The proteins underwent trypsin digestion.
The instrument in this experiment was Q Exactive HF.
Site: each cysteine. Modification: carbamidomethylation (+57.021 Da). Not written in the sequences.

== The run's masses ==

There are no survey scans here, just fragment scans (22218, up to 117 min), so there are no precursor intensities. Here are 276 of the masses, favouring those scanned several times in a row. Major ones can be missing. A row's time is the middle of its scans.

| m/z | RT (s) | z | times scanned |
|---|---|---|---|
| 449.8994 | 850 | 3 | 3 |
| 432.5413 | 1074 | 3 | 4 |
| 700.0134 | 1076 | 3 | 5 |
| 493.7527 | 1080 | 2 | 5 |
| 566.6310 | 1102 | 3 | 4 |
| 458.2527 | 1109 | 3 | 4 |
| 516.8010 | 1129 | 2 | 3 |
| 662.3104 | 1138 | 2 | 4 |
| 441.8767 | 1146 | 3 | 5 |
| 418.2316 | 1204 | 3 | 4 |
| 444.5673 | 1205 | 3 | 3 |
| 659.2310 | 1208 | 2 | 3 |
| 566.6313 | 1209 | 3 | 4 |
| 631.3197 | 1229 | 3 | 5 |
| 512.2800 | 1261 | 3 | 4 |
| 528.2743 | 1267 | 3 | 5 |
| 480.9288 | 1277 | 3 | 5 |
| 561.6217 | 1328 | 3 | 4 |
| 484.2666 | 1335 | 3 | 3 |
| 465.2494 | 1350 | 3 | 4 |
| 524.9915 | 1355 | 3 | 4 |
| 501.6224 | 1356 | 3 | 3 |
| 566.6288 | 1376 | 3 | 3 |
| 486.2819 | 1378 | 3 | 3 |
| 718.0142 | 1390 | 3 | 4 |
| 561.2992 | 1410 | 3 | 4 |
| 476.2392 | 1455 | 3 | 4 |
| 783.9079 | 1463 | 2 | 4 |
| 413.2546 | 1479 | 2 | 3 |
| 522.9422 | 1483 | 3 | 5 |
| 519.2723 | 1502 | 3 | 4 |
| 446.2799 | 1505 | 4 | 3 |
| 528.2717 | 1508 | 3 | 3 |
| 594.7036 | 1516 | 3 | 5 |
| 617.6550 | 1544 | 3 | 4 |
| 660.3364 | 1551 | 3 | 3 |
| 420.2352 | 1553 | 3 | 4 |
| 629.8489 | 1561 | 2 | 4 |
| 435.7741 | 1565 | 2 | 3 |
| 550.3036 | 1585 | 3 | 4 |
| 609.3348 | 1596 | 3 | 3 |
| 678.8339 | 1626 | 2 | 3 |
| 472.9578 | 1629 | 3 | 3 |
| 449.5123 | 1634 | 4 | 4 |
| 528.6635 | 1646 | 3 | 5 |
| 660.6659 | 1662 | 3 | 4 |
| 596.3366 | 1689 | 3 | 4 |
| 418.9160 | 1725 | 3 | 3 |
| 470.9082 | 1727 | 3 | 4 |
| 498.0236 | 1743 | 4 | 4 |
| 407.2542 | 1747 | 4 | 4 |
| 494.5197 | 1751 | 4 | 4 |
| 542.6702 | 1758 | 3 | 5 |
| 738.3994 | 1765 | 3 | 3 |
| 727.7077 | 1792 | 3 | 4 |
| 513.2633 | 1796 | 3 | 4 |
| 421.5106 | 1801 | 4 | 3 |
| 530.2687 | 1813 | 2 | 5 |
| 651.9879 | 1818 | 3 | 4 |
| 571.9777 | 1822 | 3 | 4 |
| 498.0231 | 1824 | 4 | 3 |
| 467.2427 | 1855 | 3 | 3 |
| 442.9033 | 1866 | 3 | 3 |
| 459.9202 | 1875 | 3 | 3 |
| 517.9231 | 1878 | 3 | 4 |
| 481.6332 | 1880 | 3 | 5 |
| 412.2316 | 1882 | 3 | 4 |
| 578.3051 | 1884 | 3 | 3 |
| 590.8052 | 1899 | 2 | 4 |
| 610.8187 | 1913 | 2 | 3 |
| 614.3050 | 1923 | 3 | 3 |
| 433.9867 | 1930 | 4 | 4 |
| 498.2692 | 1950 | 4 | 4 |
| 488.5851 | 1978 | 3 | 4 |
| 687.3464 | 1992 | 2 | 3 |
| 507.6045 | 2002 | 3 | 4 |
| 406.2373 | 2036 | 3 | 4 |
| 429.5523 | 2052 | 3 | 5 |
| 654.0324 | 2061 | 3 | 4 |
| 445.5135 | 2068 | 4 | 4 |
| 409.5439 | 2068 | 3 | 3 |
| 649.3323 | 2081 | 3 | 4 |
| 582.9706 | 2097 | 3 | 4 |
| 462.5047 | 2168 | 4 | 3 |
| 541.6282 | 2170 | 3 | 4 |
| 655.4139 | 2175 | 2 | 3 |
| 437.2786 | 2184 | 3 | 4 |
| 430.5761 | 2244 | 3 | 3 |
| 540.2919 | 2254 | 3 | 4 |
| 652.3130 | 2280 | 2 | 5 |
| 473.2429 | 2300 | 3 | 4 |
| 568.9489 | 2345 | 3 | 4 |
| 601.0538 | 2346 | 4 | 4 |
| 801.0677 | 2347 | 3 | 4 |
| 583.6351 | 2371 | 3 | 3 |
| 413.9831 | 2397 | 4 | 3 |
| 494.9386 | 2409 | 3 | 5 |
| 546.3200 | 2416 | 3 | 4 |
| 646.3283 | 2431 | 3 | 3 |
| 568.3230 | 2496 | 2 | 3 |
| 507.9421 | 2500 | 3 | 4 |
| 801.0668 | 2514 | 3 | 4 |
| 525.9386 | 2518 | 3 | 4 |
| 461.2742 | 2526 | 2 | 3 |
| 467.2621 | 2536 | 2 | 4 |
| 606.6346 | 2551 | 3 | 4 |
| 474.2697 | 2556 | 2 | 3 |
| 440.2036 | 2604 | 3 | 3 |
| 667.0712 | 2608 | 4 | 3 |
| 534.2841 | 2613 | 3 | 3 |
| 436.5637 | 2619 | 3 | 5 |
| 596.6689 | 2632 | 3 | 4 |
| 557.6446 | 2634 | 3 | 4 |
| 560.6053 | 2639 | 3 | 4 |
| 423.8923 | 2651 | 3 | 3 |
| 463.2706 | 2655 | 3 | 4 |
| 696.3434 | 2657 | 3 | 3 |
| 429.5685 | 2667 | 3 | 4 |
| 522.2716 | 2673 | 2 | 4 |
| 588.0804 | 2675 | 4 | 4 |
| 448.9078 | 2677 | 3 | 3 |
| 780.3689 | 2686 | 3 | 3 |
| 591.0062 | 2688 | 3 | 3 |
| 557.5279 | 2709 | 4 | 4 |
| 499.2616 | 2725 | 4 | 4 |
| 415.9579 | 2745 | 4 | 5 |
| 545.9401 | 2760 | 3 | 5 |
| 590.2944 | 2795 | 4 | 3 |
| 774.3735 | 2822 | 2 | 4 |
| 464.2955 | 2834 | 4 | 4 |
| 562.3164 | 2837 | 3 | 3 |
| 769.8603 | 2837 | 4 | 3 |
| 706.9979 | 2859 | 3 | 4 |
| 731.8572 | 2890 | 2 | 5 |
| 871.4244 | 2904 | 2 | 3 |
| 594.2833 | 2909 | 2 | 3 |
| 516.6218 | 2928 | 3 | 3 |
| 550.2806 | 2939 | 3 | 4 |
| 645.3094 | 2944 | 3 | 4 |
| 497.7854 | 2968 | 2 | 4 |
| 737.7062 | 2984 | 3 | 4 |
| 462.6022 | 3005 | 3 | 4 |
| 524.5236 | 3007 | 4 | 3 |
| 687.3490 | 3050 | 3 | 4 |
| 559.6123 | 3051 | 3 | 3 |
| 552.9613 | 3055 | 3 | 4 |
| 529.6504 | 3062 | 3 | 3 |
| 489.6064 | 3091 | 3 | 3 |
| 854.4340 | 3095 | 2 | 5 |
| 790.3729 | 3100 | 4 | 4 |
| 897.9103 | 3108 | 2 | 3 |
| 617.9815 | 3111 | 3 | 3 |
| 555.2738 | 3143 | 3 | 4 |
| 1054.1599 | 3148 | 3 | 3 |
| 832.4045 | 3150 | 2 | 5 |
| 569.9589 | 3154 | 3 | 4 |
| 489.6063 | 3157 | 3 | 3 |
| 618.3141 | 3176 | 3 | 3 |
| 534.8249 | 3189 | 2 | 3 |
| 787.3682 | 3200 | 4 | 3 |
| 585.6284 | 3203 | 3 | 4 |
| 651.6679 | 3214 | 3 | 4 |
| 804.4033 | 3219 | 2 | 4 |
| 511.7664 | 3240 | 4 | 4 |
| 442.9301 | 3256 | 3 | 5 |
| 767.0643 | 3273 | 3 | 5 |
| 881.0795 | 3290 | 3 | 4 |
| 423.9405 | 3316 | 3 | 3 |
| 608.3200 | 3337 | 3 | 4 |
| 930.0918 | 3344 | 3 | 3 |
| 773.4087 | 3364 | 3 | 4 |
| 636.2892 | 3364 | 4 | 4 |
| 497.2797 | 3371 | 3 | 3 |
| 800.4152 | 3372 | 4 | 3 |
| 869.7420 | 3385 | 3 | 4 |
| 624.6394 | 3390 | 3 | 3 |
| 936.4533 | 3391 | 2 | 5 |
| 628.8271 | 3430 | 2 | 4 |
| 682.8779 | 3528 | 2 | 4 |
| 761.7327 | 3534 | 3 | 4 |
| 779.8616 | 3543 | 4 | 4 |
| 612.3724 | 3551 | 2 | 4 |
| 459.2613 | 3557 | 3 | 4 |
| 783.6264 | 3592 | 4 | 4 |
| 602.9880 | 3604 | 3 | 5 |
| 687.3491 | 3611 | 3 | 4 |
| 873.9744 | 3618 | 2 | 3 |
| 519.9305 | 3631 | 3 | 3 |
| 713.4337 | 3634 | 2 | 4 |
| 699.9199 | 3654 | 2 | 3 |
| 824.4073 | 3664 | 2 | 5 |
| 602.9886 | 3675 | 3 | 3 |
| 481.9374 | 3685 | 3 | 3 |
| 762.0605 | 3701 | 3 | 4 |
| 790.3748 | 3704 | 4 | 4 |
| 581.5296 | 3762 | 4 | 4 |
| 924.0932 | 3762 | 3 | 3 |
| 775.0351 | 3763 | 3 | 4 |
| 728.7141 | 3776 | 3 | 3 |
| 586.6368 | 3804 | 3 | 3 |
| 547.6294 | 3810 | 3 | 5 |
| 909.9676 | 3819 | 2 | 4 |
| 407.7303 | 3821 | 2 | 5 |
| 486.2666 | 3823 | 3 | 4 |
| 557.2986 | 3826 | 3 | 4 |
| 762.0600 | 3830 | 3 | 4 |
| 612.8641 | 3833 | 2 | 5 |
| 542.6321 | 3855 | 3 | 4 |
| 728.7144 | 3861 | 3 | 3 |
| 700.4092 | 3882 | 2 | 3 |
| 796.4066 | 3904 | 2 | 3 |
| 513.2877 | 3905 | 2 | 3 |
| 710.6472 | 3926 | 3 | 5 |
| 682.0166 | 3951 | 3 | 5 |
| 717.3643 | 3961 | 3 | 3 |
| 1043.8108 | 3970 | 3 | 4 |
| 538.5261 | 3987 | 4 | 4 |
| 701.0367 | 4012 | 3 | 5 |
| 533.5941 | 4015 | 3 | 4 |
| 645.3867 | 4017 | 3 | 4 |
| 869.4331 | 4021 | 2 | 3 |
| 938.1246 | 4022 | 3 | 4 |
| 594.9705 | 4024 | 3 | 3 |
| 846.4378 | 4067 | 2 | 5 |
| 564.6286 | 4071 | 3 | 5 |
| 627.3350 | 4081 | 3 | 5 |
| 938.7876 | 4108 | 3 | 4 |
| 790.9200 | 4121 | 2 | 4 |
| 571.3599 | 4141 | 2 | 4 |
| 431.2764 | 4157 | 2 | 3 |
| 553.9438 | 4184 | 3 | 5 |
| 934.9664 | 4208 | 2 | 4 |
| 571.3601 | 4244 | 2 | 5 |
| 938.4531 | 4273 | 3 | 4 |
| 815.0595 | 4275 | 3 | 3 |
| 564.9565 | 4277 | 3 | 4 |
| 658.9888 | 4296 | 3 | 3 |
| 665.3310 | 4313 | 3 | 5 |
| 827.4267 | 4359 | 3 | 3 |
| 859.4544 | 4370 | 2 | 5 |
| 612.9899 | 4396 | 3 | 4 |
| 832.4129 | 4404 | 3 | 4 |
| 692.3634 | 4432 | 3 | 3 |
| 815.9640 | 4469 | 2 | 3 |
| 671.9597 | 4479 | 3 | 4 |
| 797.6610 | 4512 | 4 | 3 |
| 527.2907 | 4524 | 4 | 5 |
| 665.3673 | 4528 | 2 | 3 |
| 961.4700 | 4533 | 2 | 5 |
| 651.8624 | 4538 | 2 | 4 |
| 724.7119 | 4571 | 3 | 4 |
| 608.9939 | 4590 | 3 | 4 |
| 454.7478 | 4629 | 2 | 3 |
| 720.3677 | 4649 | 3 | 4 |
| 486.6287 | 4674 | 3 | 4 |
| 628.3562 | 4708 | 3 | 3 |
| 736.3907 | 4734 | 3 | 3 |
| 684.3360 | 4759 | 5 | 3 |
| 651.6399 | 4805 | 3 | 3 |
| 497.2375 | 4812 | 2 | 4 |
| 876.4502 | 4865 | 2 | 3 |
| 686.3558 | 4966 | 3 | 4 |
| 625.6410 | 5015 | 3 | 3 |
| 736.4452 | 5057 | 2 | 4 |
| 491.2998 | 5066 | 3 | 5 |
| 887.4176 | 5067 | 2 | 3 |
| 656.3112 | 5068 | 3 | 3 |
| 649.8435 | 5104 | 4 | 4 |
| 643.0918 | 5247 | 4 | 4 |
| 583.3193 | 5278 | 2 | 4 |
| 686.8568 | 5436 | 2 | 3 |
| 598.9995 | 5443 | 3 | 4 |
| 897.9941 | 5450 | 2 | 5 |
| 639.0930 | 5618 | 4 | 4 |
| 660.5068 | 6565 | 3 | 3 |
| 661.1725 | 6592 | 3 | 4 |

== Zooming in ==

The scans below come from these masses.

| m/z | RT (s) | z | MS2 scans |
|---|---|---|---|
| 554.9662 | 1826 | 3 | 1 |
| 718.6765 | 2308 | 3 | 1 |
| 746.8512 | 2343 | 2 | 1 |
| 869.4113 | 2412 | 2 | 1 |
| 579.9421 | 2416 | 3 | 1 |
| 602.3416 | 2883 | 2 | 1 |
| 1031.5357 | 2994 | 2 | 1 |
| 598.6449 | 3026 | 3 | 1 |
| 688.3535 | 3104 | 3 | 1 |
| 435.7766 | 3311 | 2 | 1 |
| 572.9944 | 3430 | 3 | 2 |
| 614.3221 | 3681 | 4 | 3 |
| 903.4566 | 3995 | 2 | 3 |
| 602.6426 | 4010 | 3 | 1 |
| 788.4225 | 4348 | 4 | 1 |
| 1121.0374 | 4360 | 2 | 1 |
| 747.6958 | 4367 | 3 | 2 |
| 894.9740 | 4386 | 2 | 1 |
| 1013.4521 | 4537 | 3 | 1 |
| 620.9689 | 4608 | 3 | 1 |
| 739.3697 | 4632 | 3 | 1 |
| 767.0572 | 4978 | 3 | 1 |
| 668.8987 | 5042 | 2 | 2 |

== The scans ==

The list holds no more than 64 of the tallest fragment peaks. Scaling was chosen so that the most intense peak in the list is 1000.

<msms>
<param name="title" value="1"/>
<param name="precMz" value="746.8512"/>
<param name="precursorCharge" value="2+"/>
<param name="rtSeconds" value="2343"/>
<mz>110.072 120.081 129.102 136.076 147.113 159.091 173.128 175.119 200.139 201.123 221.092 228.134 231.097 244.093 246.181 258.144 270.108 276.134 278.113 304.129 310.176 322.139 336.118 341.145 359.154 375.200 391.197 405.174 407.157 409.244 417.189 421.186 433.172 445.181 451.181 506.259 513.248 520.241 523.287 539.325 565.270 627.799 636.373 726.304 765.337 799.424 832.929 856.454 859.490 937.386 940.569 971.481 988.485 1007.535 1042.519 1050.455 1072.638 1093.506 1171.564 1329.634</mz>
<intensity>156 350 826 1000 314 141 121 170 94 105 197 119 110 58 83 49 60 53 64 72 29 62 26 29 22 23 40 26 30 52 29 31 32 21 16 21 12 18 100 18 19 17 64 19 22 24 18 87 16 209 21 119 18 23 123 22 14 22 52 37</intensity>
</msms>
First choice: YGTQ(deam)ADGYINYVK, almost certain
Marked peaks:
- immonium Y, 136.08
- y1-18, 129.10
- y1, 147.11
- b2, 221.09
- y9, 1042.52
- int IN, 228.13
- y8, 971.48
- int TQ(deam), 231.10
- y4, 523.29
- int IN-28, 200.14
- y7, 856.45
- y2, 246.18
- b3-18, 304.13
- int NY, 278.11
- y5, 636.37
- b3, 322.14
- int ADG, 244.09
- y10, 1171.56
- y3, 409.24
- int YIN, 391.20
- y12, 1329.63
- b4-18, 433.17
- int ADGY, 407.16
- int DGY, 336.12
- int GTQ(deam)A, 359.15
- y4-17, 506.26
- y11-18^2+, 627.80
- b4, 451.18
- y9-17^2+, 513.25

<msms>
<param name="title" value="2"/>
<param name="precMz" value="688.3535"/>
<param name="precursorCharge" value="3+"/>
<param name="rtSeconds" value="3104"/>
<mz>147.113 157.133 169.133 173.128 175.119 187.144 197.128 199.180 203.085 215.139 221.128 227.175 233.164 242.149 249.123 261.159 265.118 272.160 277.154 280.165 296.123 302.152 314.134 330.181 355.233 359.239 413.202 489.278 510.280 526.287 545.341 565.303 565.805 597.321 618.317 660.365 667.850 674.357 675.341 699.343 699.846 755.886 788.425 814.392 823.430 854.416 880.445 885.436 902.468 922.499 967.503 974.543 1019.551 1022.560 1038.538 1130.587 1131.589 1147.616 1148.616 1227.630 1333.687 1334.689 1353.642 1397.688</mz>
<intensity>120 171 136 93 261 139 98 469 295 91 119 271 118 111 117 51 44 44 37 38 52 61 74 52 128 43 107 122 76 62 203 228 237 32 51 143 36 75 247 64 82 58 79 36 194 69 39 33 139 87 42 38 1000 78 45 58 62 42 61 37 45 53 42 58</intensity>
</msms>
First choice: AIPSEVLSNSYNLGQ(deam)SQVR, highly likely
Marked peaks:
- y1, 175.12
- y6, 675.34
- a2, 157.13
- y8, 902.47
- y4, 489.28
- y7, 788.43
- y5, 618.32
- y12, 1353.64
- y8-17, 885.44
- b6, 597.32

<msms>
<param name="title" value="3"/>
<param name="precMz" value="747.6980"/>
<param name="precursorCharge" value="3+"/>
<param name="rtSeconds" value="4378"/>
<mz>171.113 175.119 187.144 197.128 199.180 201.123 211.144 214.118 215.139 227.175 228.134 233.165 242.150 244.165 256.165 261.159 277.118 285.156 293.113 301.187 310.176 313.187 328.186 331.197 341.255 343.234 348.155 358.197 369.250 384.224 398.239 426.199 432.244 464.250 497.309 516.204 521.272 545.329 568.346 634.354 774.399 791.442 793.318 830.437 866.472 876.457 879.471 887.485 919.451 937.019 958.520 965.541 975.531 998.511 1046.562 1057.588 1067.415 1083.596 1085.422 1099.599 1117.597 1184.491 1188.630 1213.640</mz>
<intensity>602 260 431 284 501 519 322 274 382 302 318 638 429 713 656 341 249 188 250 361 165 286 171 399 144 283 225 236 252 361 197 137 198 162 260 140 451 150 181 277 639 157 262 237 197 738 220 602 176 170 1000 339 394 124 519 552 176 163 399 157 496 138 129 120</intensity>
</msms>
First choice: QMFEAEGYEVVAINDLTSPK, almost certain
Marked peaks:
- y9, 958.52
- y2, 244.17
- y7, 774.40
- y8, 887.49
- y10, 1057.59
- y3, 331.20
- b9, 1085.42
- y3-18, 313.19
- y12-18^2+, 634.35
- b7, 793.32
- int FEA, 348.16
- y4, 432.24
- int VAIN, 398.24
- b9-18, 1067.42
- int EVV, 328.19
- int EVV-18, 310.18
- y5, 545.33
- b10, 1184.49

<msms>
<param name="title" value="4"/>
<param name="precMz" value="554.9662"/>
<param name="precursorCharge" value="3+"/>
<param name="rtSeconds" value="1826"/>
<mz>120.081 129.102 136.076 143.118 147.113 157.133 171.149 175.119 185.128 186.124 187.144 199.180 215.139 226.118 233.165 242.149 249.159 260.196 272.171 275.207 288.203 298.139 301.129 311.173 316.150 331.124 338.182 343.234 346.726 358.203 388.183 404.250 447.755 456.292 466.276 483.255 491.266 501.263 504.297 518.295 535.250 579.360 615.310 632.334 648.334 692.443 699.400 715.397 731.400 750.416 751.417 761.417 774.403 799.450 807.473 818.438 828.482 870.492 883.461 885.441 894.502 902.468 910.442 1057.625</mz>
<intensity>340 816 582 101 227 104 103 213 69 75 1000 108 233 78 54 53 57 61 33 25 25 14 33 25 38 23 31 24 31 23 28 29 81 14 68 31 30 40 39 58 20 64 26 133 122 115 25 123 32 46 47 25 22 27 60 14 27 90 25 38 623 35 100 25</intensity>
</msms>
First choice: SGDKIFIGNVNNSGLK, almost certain
Marked peaks:
- y1-18, 129.10
- immonium F, 120.08
- y1, 147.11
- y6, 632.33
- b6, 648.33
- y2, 260.20
- y5, 518.30
- b5, 501.26
- y9-17, 885.44
- y9, 902.47
- y7, 731.40
- b5-18, 483.26
- y4, 404.25
- b4, 388.18
- y6-17, 615.31
- b7, 761.42
- b8, 818.44

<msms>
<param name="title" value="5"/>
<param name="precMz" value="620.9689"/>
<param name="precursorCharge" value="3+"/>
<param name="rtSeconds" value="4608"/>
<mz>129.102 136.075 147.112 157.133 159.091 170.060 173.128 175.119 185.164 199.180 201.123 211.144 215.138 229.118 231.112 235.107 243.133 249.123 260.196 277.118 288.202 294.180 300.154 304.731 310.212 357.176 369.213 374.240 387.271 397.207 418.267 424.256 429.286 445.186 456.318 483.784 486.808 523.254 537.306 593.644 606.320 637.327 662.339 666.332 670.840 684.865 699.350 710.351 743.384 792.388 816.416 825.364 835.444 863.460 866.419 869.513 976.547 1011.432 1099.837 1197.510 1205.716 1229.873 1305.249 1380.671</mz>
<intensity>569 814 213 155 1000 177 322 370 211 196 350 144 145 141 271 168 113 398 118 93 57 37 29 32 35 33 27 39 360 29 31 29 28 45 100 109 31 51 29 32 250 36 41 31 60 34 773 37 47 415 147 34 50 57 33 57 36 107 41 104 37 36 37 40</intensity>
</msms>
First choice: EFWGEGYRWFDLVR at M+1, almost certain
Marked peaks:
- immonium W, 159.09
- immonium Y, 136.08
- y11^2+, 699.35
- y12^2+, 792.39
- a2, 249.12
- y1, 175.12
- y3, 387.27
- int DL-28, 201.12
- y9^2+, 606.32
- int DL, 229.12
- b2, 277.12
- y10^2+, 670.84
- y6, 835.44
- b3-18, 445.19
- y11-17, 1380.67

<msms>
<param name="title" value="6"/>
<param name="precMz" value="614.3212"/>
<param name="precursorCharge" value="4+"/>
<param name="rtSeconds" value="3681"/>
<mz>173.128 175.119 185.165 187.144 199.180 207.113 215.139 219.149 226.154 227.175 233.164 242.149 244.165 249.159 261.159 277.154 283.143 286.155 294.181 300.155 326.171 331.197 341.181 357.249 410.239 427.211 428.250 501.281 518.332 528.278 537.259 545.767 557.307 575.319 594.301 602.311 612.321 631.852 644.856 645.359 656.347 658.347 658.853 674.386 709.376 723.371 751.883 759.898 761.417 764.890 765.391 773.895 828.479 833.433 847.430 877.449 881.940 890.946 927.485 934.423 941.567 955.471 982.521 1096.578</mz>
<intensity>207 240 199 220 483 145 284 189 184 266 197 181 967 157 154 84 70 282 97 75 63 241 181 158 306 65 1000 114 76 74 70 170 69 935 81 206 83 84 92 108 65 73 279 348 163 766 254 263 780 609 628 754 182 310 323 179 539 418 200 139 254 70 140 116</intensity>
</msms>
First choice: no peptide assigned

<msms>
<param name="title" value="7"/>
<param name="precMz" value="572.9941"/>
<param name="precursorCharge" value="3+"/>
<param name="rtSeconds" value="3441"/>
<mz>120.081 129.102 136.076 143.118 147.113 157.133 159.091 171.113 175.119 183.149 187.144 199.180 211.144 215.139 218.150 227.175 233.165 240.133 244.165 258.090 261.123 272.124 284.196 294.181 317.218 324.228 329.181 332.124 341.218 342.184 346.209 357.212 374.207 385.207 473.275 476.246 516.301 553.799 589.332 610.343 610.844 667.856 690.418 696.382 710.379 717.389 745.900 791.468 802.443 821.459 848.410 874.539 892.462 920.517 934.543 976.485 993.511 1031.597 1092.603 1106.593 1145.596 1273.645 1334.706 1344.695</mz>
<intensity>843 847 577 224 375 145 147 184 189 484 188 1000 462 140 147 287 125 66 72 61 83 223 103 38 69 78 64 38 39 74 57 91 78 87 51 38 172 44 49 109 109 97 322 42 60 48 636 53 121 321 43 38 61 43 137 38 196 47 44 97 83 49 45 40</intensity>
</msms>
First choice: IIGVDLLTNRFEQAK, almost certain
Marked peaks:
- a2, 199.18
- y1-18, 129.10
- immonium F, 120.08
- y13^2+, 745.90
- y1, 147.11
- b2, 227.18
- int GVD, 272.12
- y8, 993.51
- y2, 218.15
- y14^2+, 802.44
- y10^2+ M+1, 610.84
- y10^2+, 610.34
- b3, 284.20
- y9, 1106.59
- y11^2+, 667.86
- int IGVD, 385.21
- y3-17, 329.18
- y7, 892.46
- y3, 346.21
- y12^2+, 717.39
- y11, 1334.71
- y9^2+, 553.80
- y8-17, 976.49

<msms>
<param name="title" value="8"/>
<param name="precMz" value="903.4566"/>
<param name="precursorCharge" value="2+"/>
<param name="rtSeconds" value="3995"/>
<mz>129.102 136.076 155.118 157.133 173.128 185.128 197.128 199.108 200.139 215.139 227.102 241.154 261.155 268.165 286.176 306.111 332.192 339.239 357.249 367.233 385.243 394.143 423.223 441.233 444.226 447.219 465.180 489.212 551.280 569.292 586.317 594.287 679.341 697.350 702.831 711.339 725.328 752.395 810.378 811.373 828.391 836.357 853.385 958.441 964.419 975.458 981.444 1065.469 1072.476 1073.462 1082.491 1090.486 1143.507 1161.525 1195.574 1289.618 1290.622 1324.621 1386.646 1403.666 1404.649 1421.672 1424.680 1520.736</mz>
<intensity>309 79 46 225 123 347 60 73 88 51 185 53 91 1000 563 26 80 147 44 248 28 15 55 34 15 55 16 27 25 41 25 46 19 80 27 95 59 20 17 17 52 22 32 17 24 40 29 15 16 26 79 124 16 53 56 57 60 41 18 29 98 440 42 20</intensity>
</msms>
First choice: ALTVPELTQQMFDAKN, almost certain
Marked peaks:
- b3-18, 268.17
- b3, 286.18
- y12, 1421.67
- b2, 185.13
- b4-18, 367.23
- a2, 157.13
- int PE, 227.10
- y12-17, 1404.65
- y12^2+, 711.34
- y2, 261.16
- int AK, 200.14
- int PELTQQ, 697.35
- y3, 332.19
- y9, 1082.49
- int PE-28, 199.11
- int VP, 197.13
- y6, 725.33
- y10, 1195.57
- y4, 447.22
- int LT, 215.14
- y5, 594.29
- a4, 357.25
- y11, 1324.62
- int PELTQ, 569.29
- int PELT, 441.23
- y7, 853.39
- y8, 981.44
- y12-18, 1403.67
- b4, 385.24
- y12-17^2+, 702.83
- int TQQM, 489.21
- y8-17, 964.42
- y7-17, 836.36
- y13, 1520.74
- int MFDA, 465.18
- int MFD, 394.14
- y9-17, 1065.47

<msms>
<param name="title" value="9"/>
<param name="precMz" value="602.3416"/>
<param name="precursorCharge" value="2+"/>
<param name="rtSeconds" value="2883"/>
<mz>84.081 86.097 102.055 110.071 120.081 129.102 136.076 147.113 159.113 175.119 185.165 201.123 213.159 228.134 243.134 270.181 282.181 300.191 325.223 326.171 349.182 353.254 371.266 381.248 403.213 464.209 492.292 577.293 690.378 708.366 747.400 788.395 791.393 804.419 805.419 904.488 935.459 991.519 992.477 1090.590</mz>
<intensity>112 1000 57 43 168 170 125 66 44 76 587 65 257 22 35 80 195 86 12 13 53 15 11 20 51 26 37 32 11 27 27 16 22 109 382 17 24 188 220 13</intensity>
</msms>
First choice: IVSVPSEGLFR, almost certain
Marked peaks:
- immonium L/I, 86.10
- a2, 185.17
- y7, 805.42
- b2, 213.16
- b3-18, 282.18
- y9, 991.52
- immonium F, 120.08
- b3, 300.19
- y1, 175.12
- immonium E, 102.06
- y7^2+, 403.21
- y4, 492.29
- y6, 708.37
- b4-18, 381.25
- y8, 904.49
- y7-17, 788.40
- y10, 1090.59

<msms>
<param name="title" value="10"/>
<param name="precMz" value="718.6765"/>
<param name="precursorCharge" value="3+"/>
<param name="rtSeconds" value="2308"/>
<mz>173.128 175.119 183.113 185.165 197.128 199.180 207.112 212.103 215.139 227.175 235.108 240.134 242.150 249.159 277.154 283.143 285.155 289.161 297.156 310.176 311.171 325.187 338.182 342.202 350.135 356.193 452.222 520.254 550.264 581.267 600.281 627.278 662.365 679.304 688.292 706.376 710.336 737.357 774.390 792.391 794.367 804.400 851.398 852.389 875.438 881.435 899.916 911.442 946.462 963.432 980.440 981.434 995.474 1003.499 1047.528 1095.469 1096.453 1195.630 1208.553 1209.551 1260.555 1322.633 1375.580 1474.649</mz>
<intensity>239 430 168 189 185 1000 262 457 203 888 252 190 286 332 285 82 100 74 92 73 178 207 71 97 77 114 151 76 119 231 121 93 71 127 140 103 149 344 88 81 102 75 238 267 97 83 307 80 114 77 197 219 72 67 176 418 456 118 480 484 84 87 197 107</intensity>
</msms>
First choice: AGINPNLVDSEDHIESNMAK, almost certain
Marked peaks:
- b12-17 M+1, 1209.55
- b12-17, 1208.55
- y16^2+, 899.92
- b3, 242.15
- y15^2+, 851.40
- int INP, 325.19
- y12, 1375.58
- y12^2+, 688.29
- y6, 679.30
- y5, 550.26
- b4, 356.19
- y13, 1474.65
- y14^2+, 794.37
- int GIN, 285.16
- y7-18, 774.39
- y11, 1260.56
- y7, 792.39
- y8-18, 911.44
- b4-18, 338.18
- b7-18, 662.37

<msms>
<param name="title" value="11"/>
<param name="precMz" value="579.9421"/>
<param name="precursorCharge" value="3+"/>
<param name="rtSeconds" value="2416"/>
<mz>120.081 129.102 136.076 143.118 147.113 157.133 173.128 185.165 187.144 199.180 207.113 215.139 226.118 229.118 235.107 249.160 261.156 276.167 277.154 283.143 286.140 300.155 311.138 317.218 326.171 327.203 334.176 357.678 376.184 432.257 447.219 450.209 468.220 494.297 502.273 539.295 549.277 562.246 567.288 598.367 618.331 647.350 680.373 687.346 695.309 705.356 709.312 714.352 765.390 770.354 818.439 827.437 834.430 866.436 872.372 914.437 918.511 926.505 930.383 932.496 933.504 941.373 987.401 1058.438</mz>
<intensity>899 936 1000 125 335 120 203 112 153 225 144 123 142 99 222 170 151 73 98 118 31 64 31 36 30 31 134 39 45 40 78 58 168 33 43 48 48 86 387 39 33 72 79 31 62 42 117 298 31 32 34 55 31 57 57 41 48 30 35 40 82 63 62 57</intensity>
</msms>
First choice: HASTAVIADYFDADNK, almost certain
Marked peaks:
- immonium Y, 136.08
- y1-18, 129.10
- immonium F, 120.08
- b6, 567.29
- y1, 147.11
- b5, 468.22
- y2, 261.16
- int YF-28, 283.14
- y6, 709.31
- y5, 562.25
- b7, 680.37
- y4, 447.22
- int IAD, 300.16
- y8, 987.40
- b5-18, 450.21
- b9, 866.44
- y9, 1058.44
- y7, 872.37
- b6-18, 549.28
- a6, 539.30
- y3, 376.18
- int YF, 311.14

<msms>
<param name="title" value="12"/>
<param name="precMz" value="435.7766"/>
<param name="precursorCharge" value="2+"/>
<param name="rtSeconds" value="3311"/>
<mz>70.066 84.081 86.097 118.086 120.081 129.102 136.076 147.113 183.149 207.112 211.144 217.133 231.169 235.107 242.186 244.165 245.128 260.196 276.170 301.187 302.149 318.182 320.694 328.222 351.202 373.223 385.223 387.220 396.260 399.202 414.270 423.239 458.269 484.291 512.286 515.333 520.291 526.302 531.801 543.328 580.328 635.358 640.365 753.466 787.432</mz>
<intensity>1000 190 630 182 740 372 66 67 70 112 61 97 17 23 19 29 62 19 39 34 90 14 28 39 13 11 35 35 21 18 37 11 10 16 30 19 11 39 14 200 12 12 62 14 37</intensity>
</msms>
First choice: KLPGFPIV, more likely than not
Marked peaks:
- immonium P, 70.07
- immonium F, 120.08
- immonium L/I, 86.10
- b5, 543.33
- immonium K-17, 84.08
- y1, 118.09
- int FP-28, 217.13
- int PGF, 302.15
- int LP-28, 183.15
- int FP, 245.13
- int LP, 211.14
- b5-17, 526.30
- y3, 328.22
- int PGFPI, 512.29
- b6^2+, 320.69
- b4, 396.26
- a5, 515.33
- b2, 242.19
- int PGFP, 399.20
- y2, 231.17
- b7, 753.47

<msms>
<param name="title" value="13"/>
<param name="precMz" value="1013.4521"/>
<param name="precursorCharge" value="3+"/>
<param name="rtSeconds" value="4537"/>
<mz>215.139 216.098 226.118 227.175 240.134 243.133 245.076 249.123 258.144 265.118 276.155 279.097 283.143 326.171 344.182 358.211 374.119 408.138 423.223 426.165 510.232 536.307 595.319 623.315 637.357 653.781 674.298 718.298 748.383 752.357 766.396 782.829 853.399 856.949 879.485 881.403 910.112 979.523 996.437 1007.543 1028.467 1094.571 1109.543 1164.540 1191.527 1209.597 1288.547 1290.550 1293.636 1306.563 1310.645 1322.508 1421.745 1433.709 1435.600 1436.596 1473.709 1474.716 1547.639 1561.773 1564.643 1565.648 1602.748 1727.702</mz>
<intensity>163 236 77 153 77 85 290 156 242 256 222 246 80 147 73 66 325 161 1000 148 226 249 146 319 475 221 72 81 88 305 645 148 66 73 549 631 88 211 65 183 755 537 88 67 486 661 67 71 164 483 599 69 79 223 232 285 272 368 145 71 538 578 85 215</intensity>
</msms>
First choice: LSDHGLEEFYDEEYTDSQIETIFEK at M+1, highly likely
Marked peaks:
- y3, 423.22
- b9, 1028.47
- y10, 1209.60
- y6, 766.40
- b8, 881.40
- y11, 1310.65
- b13 M+1, 1565.65
- y7, 879.49
- b13, 1564.64
- y9, 1094.57
- b10, 1191.53
- b11, 1306.56
- y5, 637.36
- y12 M+1, 1474.72
- int DEE, 374.12
- b6, 623.32
- b7, 752.36
- int DE, 245.08
- b12 M+1, 1436.60
- y12, 1473.71
- int YT, 265.12
- y4, 536.31
- int YD, 279.10
- y2-18, 258.14
- int SQ, 216.10
- b12, 1435.60
- b5, 510.23
- y2, 276.16
- b11^2+, 653.78
- b14, 1727.70
- y8, 1007.54
- int TI, 215.14
- int YDE, 408.14
- int FYD, 426.17
- b13^2+, 782.83
- int IET-18, 326.17
- a6, 595.32
- y6-18, 748.38
- int LE, 243.13
- y13, 1602.75
- b12^2+, 718.30
- int IET, 344.18
- b11-18, 1288.55
- a8, 853.40
- y16-18^2+, 996.44

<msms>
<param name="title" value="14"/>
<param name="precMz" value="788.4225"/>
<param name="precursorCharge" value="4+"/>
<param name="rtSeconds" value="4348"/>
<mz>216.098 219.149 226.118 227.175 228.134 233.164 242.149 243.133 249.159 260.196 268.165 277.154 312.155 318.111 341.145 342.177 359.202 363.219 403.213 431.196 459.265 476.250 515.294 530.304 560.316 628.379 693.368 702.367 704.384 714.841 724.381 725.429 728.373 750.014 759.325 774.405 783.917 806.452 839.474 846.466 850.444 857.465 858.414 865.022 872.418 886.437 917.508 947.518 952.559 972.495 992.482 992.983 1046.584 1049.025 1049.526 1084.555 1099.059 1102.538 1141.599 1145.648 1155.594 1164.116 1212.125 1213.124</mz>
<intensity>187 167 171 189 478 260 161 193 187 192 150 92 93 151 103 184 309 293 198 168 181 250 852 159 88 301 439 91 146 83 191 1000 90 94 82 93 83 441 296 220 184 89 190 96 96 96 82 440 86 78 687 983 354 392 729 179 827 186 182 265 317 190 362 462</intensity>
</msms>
First choice: VVRQEDMPFLEDGRPVDLVLNPLGVPSR at M+3, highly likely
Marked peaks:
- y7, 725.43
- b17^2+ M+1, 992.98
- y5, 515.29
- b18^2+ M+1, 1049.53
- b17^2+, 992.48
- b18^2+, 1049.03
- b21^2+, 1212.13
- y3, 359.20
- y6, 628.38
- y8, 839.47
- y7^2+, 363.22
- b7, 858.41
- b9, 1102.54
- y3-17, 342.18
- int PLG, 268.17
- int PVD, 312.16
- y9, 952.56

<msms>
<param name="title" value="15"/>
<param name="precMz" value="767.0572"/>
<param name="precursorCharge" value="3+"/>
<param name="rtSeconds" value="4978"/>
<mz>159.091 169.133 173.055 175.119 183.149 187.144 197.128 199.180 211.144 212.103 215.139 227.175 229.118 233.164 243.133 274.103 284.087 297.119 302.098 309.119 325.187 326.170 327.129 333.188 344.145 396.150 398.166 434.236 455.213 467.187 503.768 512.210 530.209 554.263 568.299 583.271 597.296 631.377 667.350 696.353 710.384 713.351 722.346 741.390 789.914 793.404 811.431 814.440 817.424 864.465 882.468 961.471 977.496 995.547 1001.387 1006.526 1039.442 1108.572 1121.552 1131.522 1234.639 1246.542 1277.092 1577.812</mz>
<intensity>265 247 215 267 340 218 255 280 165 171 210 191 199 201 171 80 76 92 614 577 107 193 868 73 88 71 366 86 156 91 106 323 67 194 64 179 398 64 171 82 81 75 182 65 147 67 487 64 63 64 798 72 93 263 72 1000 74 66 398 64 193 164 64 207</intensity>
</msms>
First choice: (pyro)-QSQANPLPVEEQIATIYTGTR, almost certain
Marked peaks:
- b3, 327.13
- y8, 882.47
- b3-18, 309.12
- y7, 811.43
- y5, 597.30
- b4, 398.17
- b5, 512.21
- y1, 175.12
- y9, 995.55
- y14, 1577.81
- int PVE, 326.17
- y11-18, 1234.64
- b7, 722.35
- int PVEEQ, 583.27
- int PVEE, 455.21
- int NPL, 325.19
- y4, 434.24
- int PVEEQI, 696.35
- y6, 710.38
- y3, 333.19
- y8-18, 864.47

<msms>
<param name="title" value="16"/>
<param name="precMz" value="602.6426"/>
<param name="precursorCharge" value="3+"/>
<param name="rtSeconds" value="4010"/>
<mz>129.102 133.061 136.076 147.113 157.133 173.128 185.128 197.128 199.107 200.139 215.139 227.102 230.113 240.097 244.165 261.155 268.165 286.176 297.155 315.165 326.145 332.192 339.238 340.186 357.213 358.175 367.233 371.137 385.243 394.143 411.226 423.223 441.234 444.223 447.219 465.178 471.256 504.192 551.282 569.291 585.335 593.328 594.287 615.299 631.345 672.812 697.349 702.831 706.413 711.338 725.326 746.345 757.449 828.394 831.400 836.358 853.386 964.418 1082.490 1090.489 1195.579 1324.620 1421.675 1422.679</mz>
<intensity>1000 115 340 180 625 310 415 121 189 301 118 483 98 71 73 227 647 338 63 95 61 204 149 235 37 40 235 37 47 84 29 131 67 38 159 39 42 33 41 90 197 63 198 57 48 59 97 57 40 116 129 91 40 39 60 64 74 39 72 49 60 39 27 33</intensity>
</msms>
Same neutral mass as scan 8, in a different charge state and at about the same time. Shared peaks include scan 8's y5, y6, y7, y9, y10, y11, y12 and y12^2+.
First choice: ALTVPELTQQMFDAKN, almost certain
Marked peaks:
- b3-18, 268.17
- a2, 157.13
- int PE, 227.10
- b2, 185.13
- b3, 286.18
- int AK, 200.14
- int PEL, 340.19
- b4-18, 367.23
- y2, 261.16
- y3, 332.19
- y5, 594.29
- int PE-28, 199.11
- y4, 447.22
- y6, 725.33
- int VP, 197.13
- int LT, 215.14
- y12^2+, 711.34
- y1, 133.06
- int TQ, 230.11
- int PELTQQ, 697.35
- y3-17, 315.17
- int PELTQ, 569.29
- int MFD, 394.14
- y7, 853.39
- y9, 1082.49
- int PELT, 441.23
- y7-17, 836.36
- b6-18, 593.33
- y10, 1195.58
- y12-17^2+, 702.83
- b4, 385.24
- int LTQQ, 471.26
- b7-18, 706.41
- int MFDA, 465.18
- y8-17, 964.42
- y11, 1324.62
- y12 M+1, 1422.68
- y12, 1421.68

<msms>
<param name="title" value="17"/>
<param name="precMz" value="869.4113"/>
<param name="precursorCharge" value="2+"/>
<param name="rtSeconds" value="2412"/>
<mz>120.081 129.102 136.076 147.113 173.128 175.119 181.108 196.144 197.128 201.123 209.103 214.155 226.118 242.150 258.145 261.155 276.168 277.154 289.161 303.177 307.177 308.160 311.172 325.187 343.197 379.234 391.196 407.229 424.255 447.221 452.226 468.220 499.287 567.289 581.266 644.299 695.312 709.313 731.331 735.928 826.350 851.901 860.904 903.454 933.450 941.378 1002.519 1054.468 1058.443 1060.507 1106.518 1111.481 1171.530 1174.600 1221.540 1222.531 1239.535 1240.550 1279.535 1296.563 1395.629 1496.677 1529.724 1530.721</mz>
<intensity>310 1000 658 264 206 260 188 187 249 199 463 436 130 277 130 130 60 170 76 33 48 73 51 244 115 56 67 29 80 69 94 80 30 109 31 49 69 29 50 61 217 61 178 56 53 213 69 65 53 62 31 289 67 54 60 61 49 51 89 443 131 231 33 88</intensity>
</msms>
Same neutral mass as scan 11, at another charge and at about the same time. Shared peaks include scan 11's b5, b6, y1, y2, y4, y6 and y9.
First choice: HASTAVIADYFDADNK, almost certain
Marked peaks:
- y1-18, 129.10
- immonium Y, 136.08
- b2, 209.10
- immonium F, 120.08
- y1, 147.11
- a2, 181.11
- y2, 261.16
- b6, 567.29
- b5, 468.22
- y4, 447.22
- y10, 1171.53
- y9, 1058.44
- y14, 1529.72
- y6, 709.31

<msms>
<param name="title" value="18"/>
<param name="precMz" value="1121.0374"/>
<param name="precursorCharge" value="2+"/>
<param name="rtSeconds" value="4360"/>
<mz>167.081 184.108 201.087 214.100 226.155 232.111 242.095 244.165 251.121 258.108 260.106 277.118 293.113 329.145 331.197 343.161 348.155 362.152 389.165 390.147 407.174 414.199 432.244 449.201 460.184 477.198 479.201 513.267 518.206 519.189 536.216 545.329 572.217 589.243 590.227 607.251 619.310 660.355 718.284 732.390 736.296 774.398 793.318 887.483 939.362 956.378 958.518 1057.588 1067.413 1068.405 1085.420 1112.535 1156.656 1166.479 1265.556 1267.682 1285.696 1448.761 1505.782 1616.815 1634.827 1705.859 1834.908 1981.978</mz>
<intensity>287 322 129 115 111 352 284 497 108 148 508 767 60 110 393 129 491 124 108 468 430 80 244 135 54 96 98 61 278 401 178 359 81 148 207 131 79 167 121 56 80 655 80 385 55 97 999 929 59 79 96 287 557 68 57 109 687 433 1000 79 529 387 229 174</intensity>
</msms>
Same neutral mass as scan 3, in a different charge state and at about the same time. The peaks in common include scan 3's y2, y3, y4, y5, y7, y8, y9 and y10.
First choice: QMFEAEGYEVVAINDLTSPK, almost certain
Marked peaks:
- y14, 1505.78
- y9, 958.52
- y10, 1057.59
- int FE, 277.12
- y12, 1285.70
- y7, 774.40
- y11, 1156.66
- y15, 1634.83
- b2, 260.11
- y2, 244.17
- int FEA, 348.16
- b3-17, 390.15
- y13, 1448.76
- b3, 407.17
- b4-17, 519.19
- y3, 331.20
- y16, 1705.86
- y8, 887.48
- y5, 545.33
- a2, 232.11
- parent-17^2+, 1112.54
- b2-18, 242.10
- b4-18, 518.21
- y4, 432.24
- y17, 1834.91
- b5-17, 590.23
- b4, 536.22
- y18, 1981.98
- y6, 660.36
- b5-18, 589.24
- int AEG, 258.11
- int GYEV, 449.20
- b5, 607.25
- int EA, 201.09
- int IND, 343.16
- b6-18, 718.28
- y2-18, 226.16
- y12-18, 1267.68
- b3-18, 389.17
- b8, 956.38
- b9, 1085.42
- int FEAE, 477.20
- b7, 793.32
- int AIND, 414.20
- b6, 736.30
- b9-17, 1068.41
- y15-18, 1616.82
- b10-18, 1166.48
- int YE, 293.11
- b9-18, 1067.41
- b11-18, 1265.56
- b8-17, 939.36

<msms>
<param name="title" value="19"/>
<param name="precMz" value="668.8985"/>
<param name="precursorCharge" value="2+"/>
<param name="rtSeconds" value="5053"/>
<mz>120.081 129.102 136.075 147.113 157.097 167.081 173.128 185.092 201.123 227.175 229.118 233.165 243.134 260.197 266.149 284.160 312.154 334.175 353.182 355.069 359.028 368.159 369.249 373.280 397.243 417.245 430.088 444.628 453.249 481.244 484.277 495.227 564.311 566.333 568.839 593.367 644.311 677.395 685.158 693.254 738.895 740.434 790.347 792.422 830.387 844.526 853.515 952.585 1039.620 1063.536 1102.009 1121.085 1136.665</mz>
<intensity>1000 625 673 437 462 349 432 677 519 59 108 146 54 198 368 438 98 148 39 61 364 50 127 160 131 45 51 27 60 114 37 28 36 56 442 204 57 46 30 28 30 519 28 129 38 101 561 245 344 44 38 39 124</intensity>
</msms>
First choice: LSPSVIFGYLLK, almost certain
Marked peaks:
- immonium F, 120.08
- int SP, 185.09
- immonium Y, 136.08
- y1-18, 129.10
- y7, 853.52
- y6, 740.43
- b2, 201.12
- int SP-28, 157.10
- y10^2+, 568.84
- int PSV, 284.16
- y1, 147.11
- a2, 173.13
- int PSV-18, 266.15
- int SP-18, 167.08
- y9, 1039.62
- y8, 952.59
- y5, 593.37
- y2, 260.20
- y3, 373.28
- int GYL, 334.18
- int PSVI, 397.24
- y10, 1136.67
- int IFGY, 481.24
- int LL, 227.18
- int FGY, 368.16
- b5, 484.28

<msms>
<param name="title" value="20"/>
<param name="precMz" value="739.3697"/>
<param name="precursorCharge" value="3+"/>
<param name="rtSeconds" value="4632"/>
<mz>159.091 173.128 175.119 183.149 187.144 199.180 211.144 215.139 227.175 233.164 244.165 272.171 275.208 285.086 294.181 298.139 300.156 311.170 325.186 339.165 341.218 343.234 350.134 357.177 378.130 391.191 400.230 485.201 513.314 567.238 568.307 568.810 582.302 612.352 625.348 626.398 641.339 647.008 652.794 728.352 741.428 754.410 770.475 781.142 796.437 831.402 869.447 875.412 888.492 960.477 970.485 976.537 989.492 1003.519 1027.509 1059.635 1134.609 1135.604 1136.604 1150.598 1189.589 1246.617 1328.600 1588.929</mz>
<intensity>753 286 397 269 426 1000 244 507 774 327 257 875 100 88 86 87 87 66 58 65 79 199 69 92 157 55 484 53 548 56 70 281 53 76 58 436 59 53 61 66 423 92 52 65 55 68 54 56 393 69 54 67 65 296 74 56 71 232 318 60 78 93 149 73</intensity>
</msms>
First choice: LIGTTGPNSEGWDFDLLQPR, almost certain
Marked peaks:
- a2, 199.18
- y2, 272.17
- b2, 227.18
- immonium W, 159.09
- y4, 513.31
- y3, 400.23
- y5, 626.40
- y6, 741.43
- y1, 175.12
- y7, 888.49
- y8, 1003.52
- int DFD, 378.13
- b13, 1328.60
- y10, 1246.62
- b8, 754.41
- int TTGP, 357.18
- y9, 1189.59
- b11, 1027.51
- b10, 970.49
- int PNSEG, 485.20

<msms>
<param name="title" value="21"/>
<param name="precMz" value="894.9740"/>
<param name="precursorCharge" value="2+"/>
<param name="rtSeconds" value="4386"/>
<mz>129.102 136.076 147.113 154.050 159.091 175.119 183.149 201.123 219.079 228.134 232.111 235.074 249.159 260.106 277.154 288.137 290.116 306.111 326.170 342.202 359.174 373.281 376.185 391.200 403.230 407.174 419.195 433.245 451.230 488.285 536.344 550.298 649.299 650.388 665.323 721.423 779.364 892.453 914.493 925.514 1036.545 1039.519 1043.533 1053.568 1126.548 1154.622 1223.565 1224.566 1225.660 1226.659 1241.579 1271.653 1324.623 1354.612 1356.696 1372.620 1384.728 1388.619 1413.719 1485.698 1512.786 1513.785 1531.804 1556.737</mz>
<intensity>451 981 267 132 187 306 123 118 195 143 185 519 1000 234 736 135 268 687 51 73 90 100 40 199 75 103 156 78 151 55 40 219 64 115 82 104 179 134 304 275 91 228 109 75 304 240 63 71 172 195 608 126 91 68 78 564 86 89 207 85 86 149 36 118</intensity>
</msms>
First choice: YIVGMATQGFANYILK, almost certain
Marked peaks:
- a2, 249.16
- immonium Y, 136.08
- b2, 277.15
- y1-18, 129.10
- y8, 925.51
- y1, 147.11
- y10, 1154.62
- int GMA, 260.11
- y13, 1413.72
- int NYI, 391.20
- y11 M+1, 1226.66
- y11, 1225.66
- y14 M+1, 1513.79
- int VGM, 288.14
- y5, 650.39
- y6, 721.42
- y3, 373.28
- y9-17, 1036.55
- int VGMA, 359.17
- y14, 1512.79
- b4, 433.25
- y12, 1356.70
- y9, 1053.57
- y4, 536.34

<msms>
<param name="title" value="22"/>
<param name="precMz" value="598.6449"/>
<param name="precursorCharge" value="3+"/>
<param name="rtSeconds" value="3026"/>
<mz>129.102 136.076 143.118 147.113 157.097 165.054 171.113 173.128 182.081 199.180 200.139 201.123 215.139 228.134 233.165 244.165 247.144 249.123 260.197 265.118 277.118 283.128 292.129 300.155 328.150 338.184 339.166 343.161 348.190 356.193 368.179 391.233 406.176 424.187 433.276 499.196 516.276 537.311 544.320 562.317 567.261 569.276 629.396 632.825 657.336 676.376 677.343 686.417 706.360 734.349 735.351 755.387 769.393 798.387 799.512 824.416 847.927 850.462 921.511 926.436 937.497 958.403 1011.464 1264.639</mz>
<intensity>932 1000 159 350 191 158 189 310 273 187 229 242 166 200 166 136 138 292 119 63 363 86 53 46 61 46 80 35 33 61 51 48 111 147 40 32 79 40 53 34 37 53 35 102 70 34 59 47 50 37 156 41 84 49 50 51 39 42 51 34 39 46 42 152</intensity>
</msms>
First choice: VGAGPFPTELFDETGKK at M+1, almost certain
Marked peaks:
- a2, 129.10
- y1, 147.11
- a3, 200.14
- b3, 228.13
- b2, 157.10
- y11, 1264.64
- y11^2+, 632.83
- int PTE, 328.15
- y6, 677.34
- y7, 824.42
- y12^2+, 706.36
- y4, 433.28
- y8, 937.50
- y5, 562.32

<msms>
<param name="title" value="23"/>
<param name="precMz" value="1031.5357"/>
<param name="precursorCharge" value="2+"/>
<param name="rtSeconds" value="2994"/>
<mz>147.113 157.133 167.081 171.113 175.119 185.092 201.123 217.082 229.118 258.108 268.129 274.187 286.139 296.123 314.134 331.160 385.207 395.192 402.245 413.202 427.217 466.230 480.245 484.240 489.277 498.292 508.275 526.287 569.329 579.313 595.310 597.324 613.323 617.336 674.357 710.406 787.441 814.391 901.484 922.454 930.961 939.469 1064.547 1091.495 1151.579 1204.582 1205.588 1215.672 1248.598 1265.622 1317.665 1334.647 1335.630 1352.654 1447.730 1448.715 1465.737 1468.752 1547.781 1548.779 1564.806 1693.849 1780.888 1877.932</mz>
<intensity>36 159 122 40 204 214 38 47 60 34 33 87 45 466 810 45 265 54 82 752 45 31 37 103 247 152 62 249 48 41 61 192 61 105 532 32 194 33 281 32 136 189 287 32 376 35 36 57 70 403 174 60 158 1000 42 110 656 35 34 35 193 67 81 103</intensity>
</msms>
Against scan 2, the neutral mass is about 0.98 Da lighter. The peaks in common include that scan's b6, y1 and y4. Moved by the same mass: scan 2's y5 to 617.34, y6 to 674.36, y7 to 787.44, y8 to 901.48, y12 to 1352.65.
First choice: AIPSEVLSNSYNLGQSQVR, almost certain
Marked peaks:
- y12, 1352.65
- int PSE, 314.13
- int PSEV, 413.20
- y13, 1465.74
- y6, 674.36
- int PSE-18, 296.12
- y11, 1265.62
- y10, 1151.58
- y9, 1064.55
- y8, 901.48
- int PSEVL, 526.29
- y4, 489.28
- int PS, 185.09
- y1, 175.12
- y7, 787.44
- y14, 1564.81
- b6, 597.32
- y17^2+, 939.47
- a2, 157.13
- y12-17, 1335.63
- y17-17^2+, 930.96
- int PS-18, 167.08
- y13-17, 1448.72
- y5, 617.34
- y17, 1877.93
- y2, 274.19
- y3, 402.25
- y16, 1780.89
- y11-17, 1248.60
- y15, 1693.85
- int PSEVLS, 613.32
- y12-18, 1334.65
- int EV, 229.12
- a6, 569.33
- int SE, 217.08
- int IPSE, 427.22
- y13-18, 1447.73
- b6-18, 579.31
- int LG, 171.11
- int LS, 201.12
- b5-18, 480.25
- y14-17 M+1, 1548.78
- y14-17, 1547.78
- b7, 710.41

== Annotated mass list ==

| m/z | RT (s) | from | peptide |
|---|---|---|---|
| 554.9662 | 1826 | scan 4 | SGDKIFIGNVNNSGLK |
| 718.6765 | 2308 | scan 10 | AGINPNLVDSEDHIESNMAK |
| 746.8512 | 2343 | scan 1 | YGTQ(deam)ADGYINYVK |
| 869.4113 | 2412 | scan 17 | HASTAVIADYFDADNK |
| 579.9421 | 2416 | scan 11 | HASTAVIADYFDADNK |
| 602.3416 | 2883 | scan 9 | IVSVPSEGLFR |
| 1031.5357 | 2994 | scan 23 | AIPSEVLSNSYNLGQSQVR |
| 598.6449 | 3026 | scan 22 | VGAGPFPTELFDETGKK at M+1 |
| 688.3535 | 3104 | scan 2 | AIPSEVLSNSYNLGQ(deam)SQVR |
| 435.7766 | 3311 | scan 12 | KLPGFPIV (uncertain) |
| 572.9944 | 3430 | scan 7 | IIGVDLLTNRFEQAK |
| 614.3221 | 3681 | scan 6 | no label |
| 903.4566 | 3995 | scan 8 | ALTVPELTQQMFDAKN |
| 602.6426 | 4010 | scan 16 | ALTVPELTQQMFDAKN |
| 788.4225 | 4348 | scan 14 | VVRQEDMPFLEDGRPVDLVLNPLGVPSR at M+3 |
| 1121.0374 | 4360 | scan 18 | QMFEAEGYEVVAINDLTSPK |
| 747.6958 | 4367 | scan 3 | QMFEAEGYEVVAINDLTSPK |
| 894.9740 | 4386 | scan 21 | YIVGMATQGFANYILK |
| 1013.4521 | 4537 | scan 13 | LSDHGLEEFYDEEYTDSQIETIFEK at M+1 |
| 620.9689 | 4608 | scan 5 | EFWGEGYRWFDLVR at M+1 |
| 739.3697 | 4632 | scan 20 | LIGTTGPNSEGWDFDLLQPR |
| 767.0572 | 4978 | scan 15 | (pyro)-QSQANPLPVEEQIATIYTGTR |
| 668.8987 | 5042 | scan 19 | LSPSVIFGYLLK |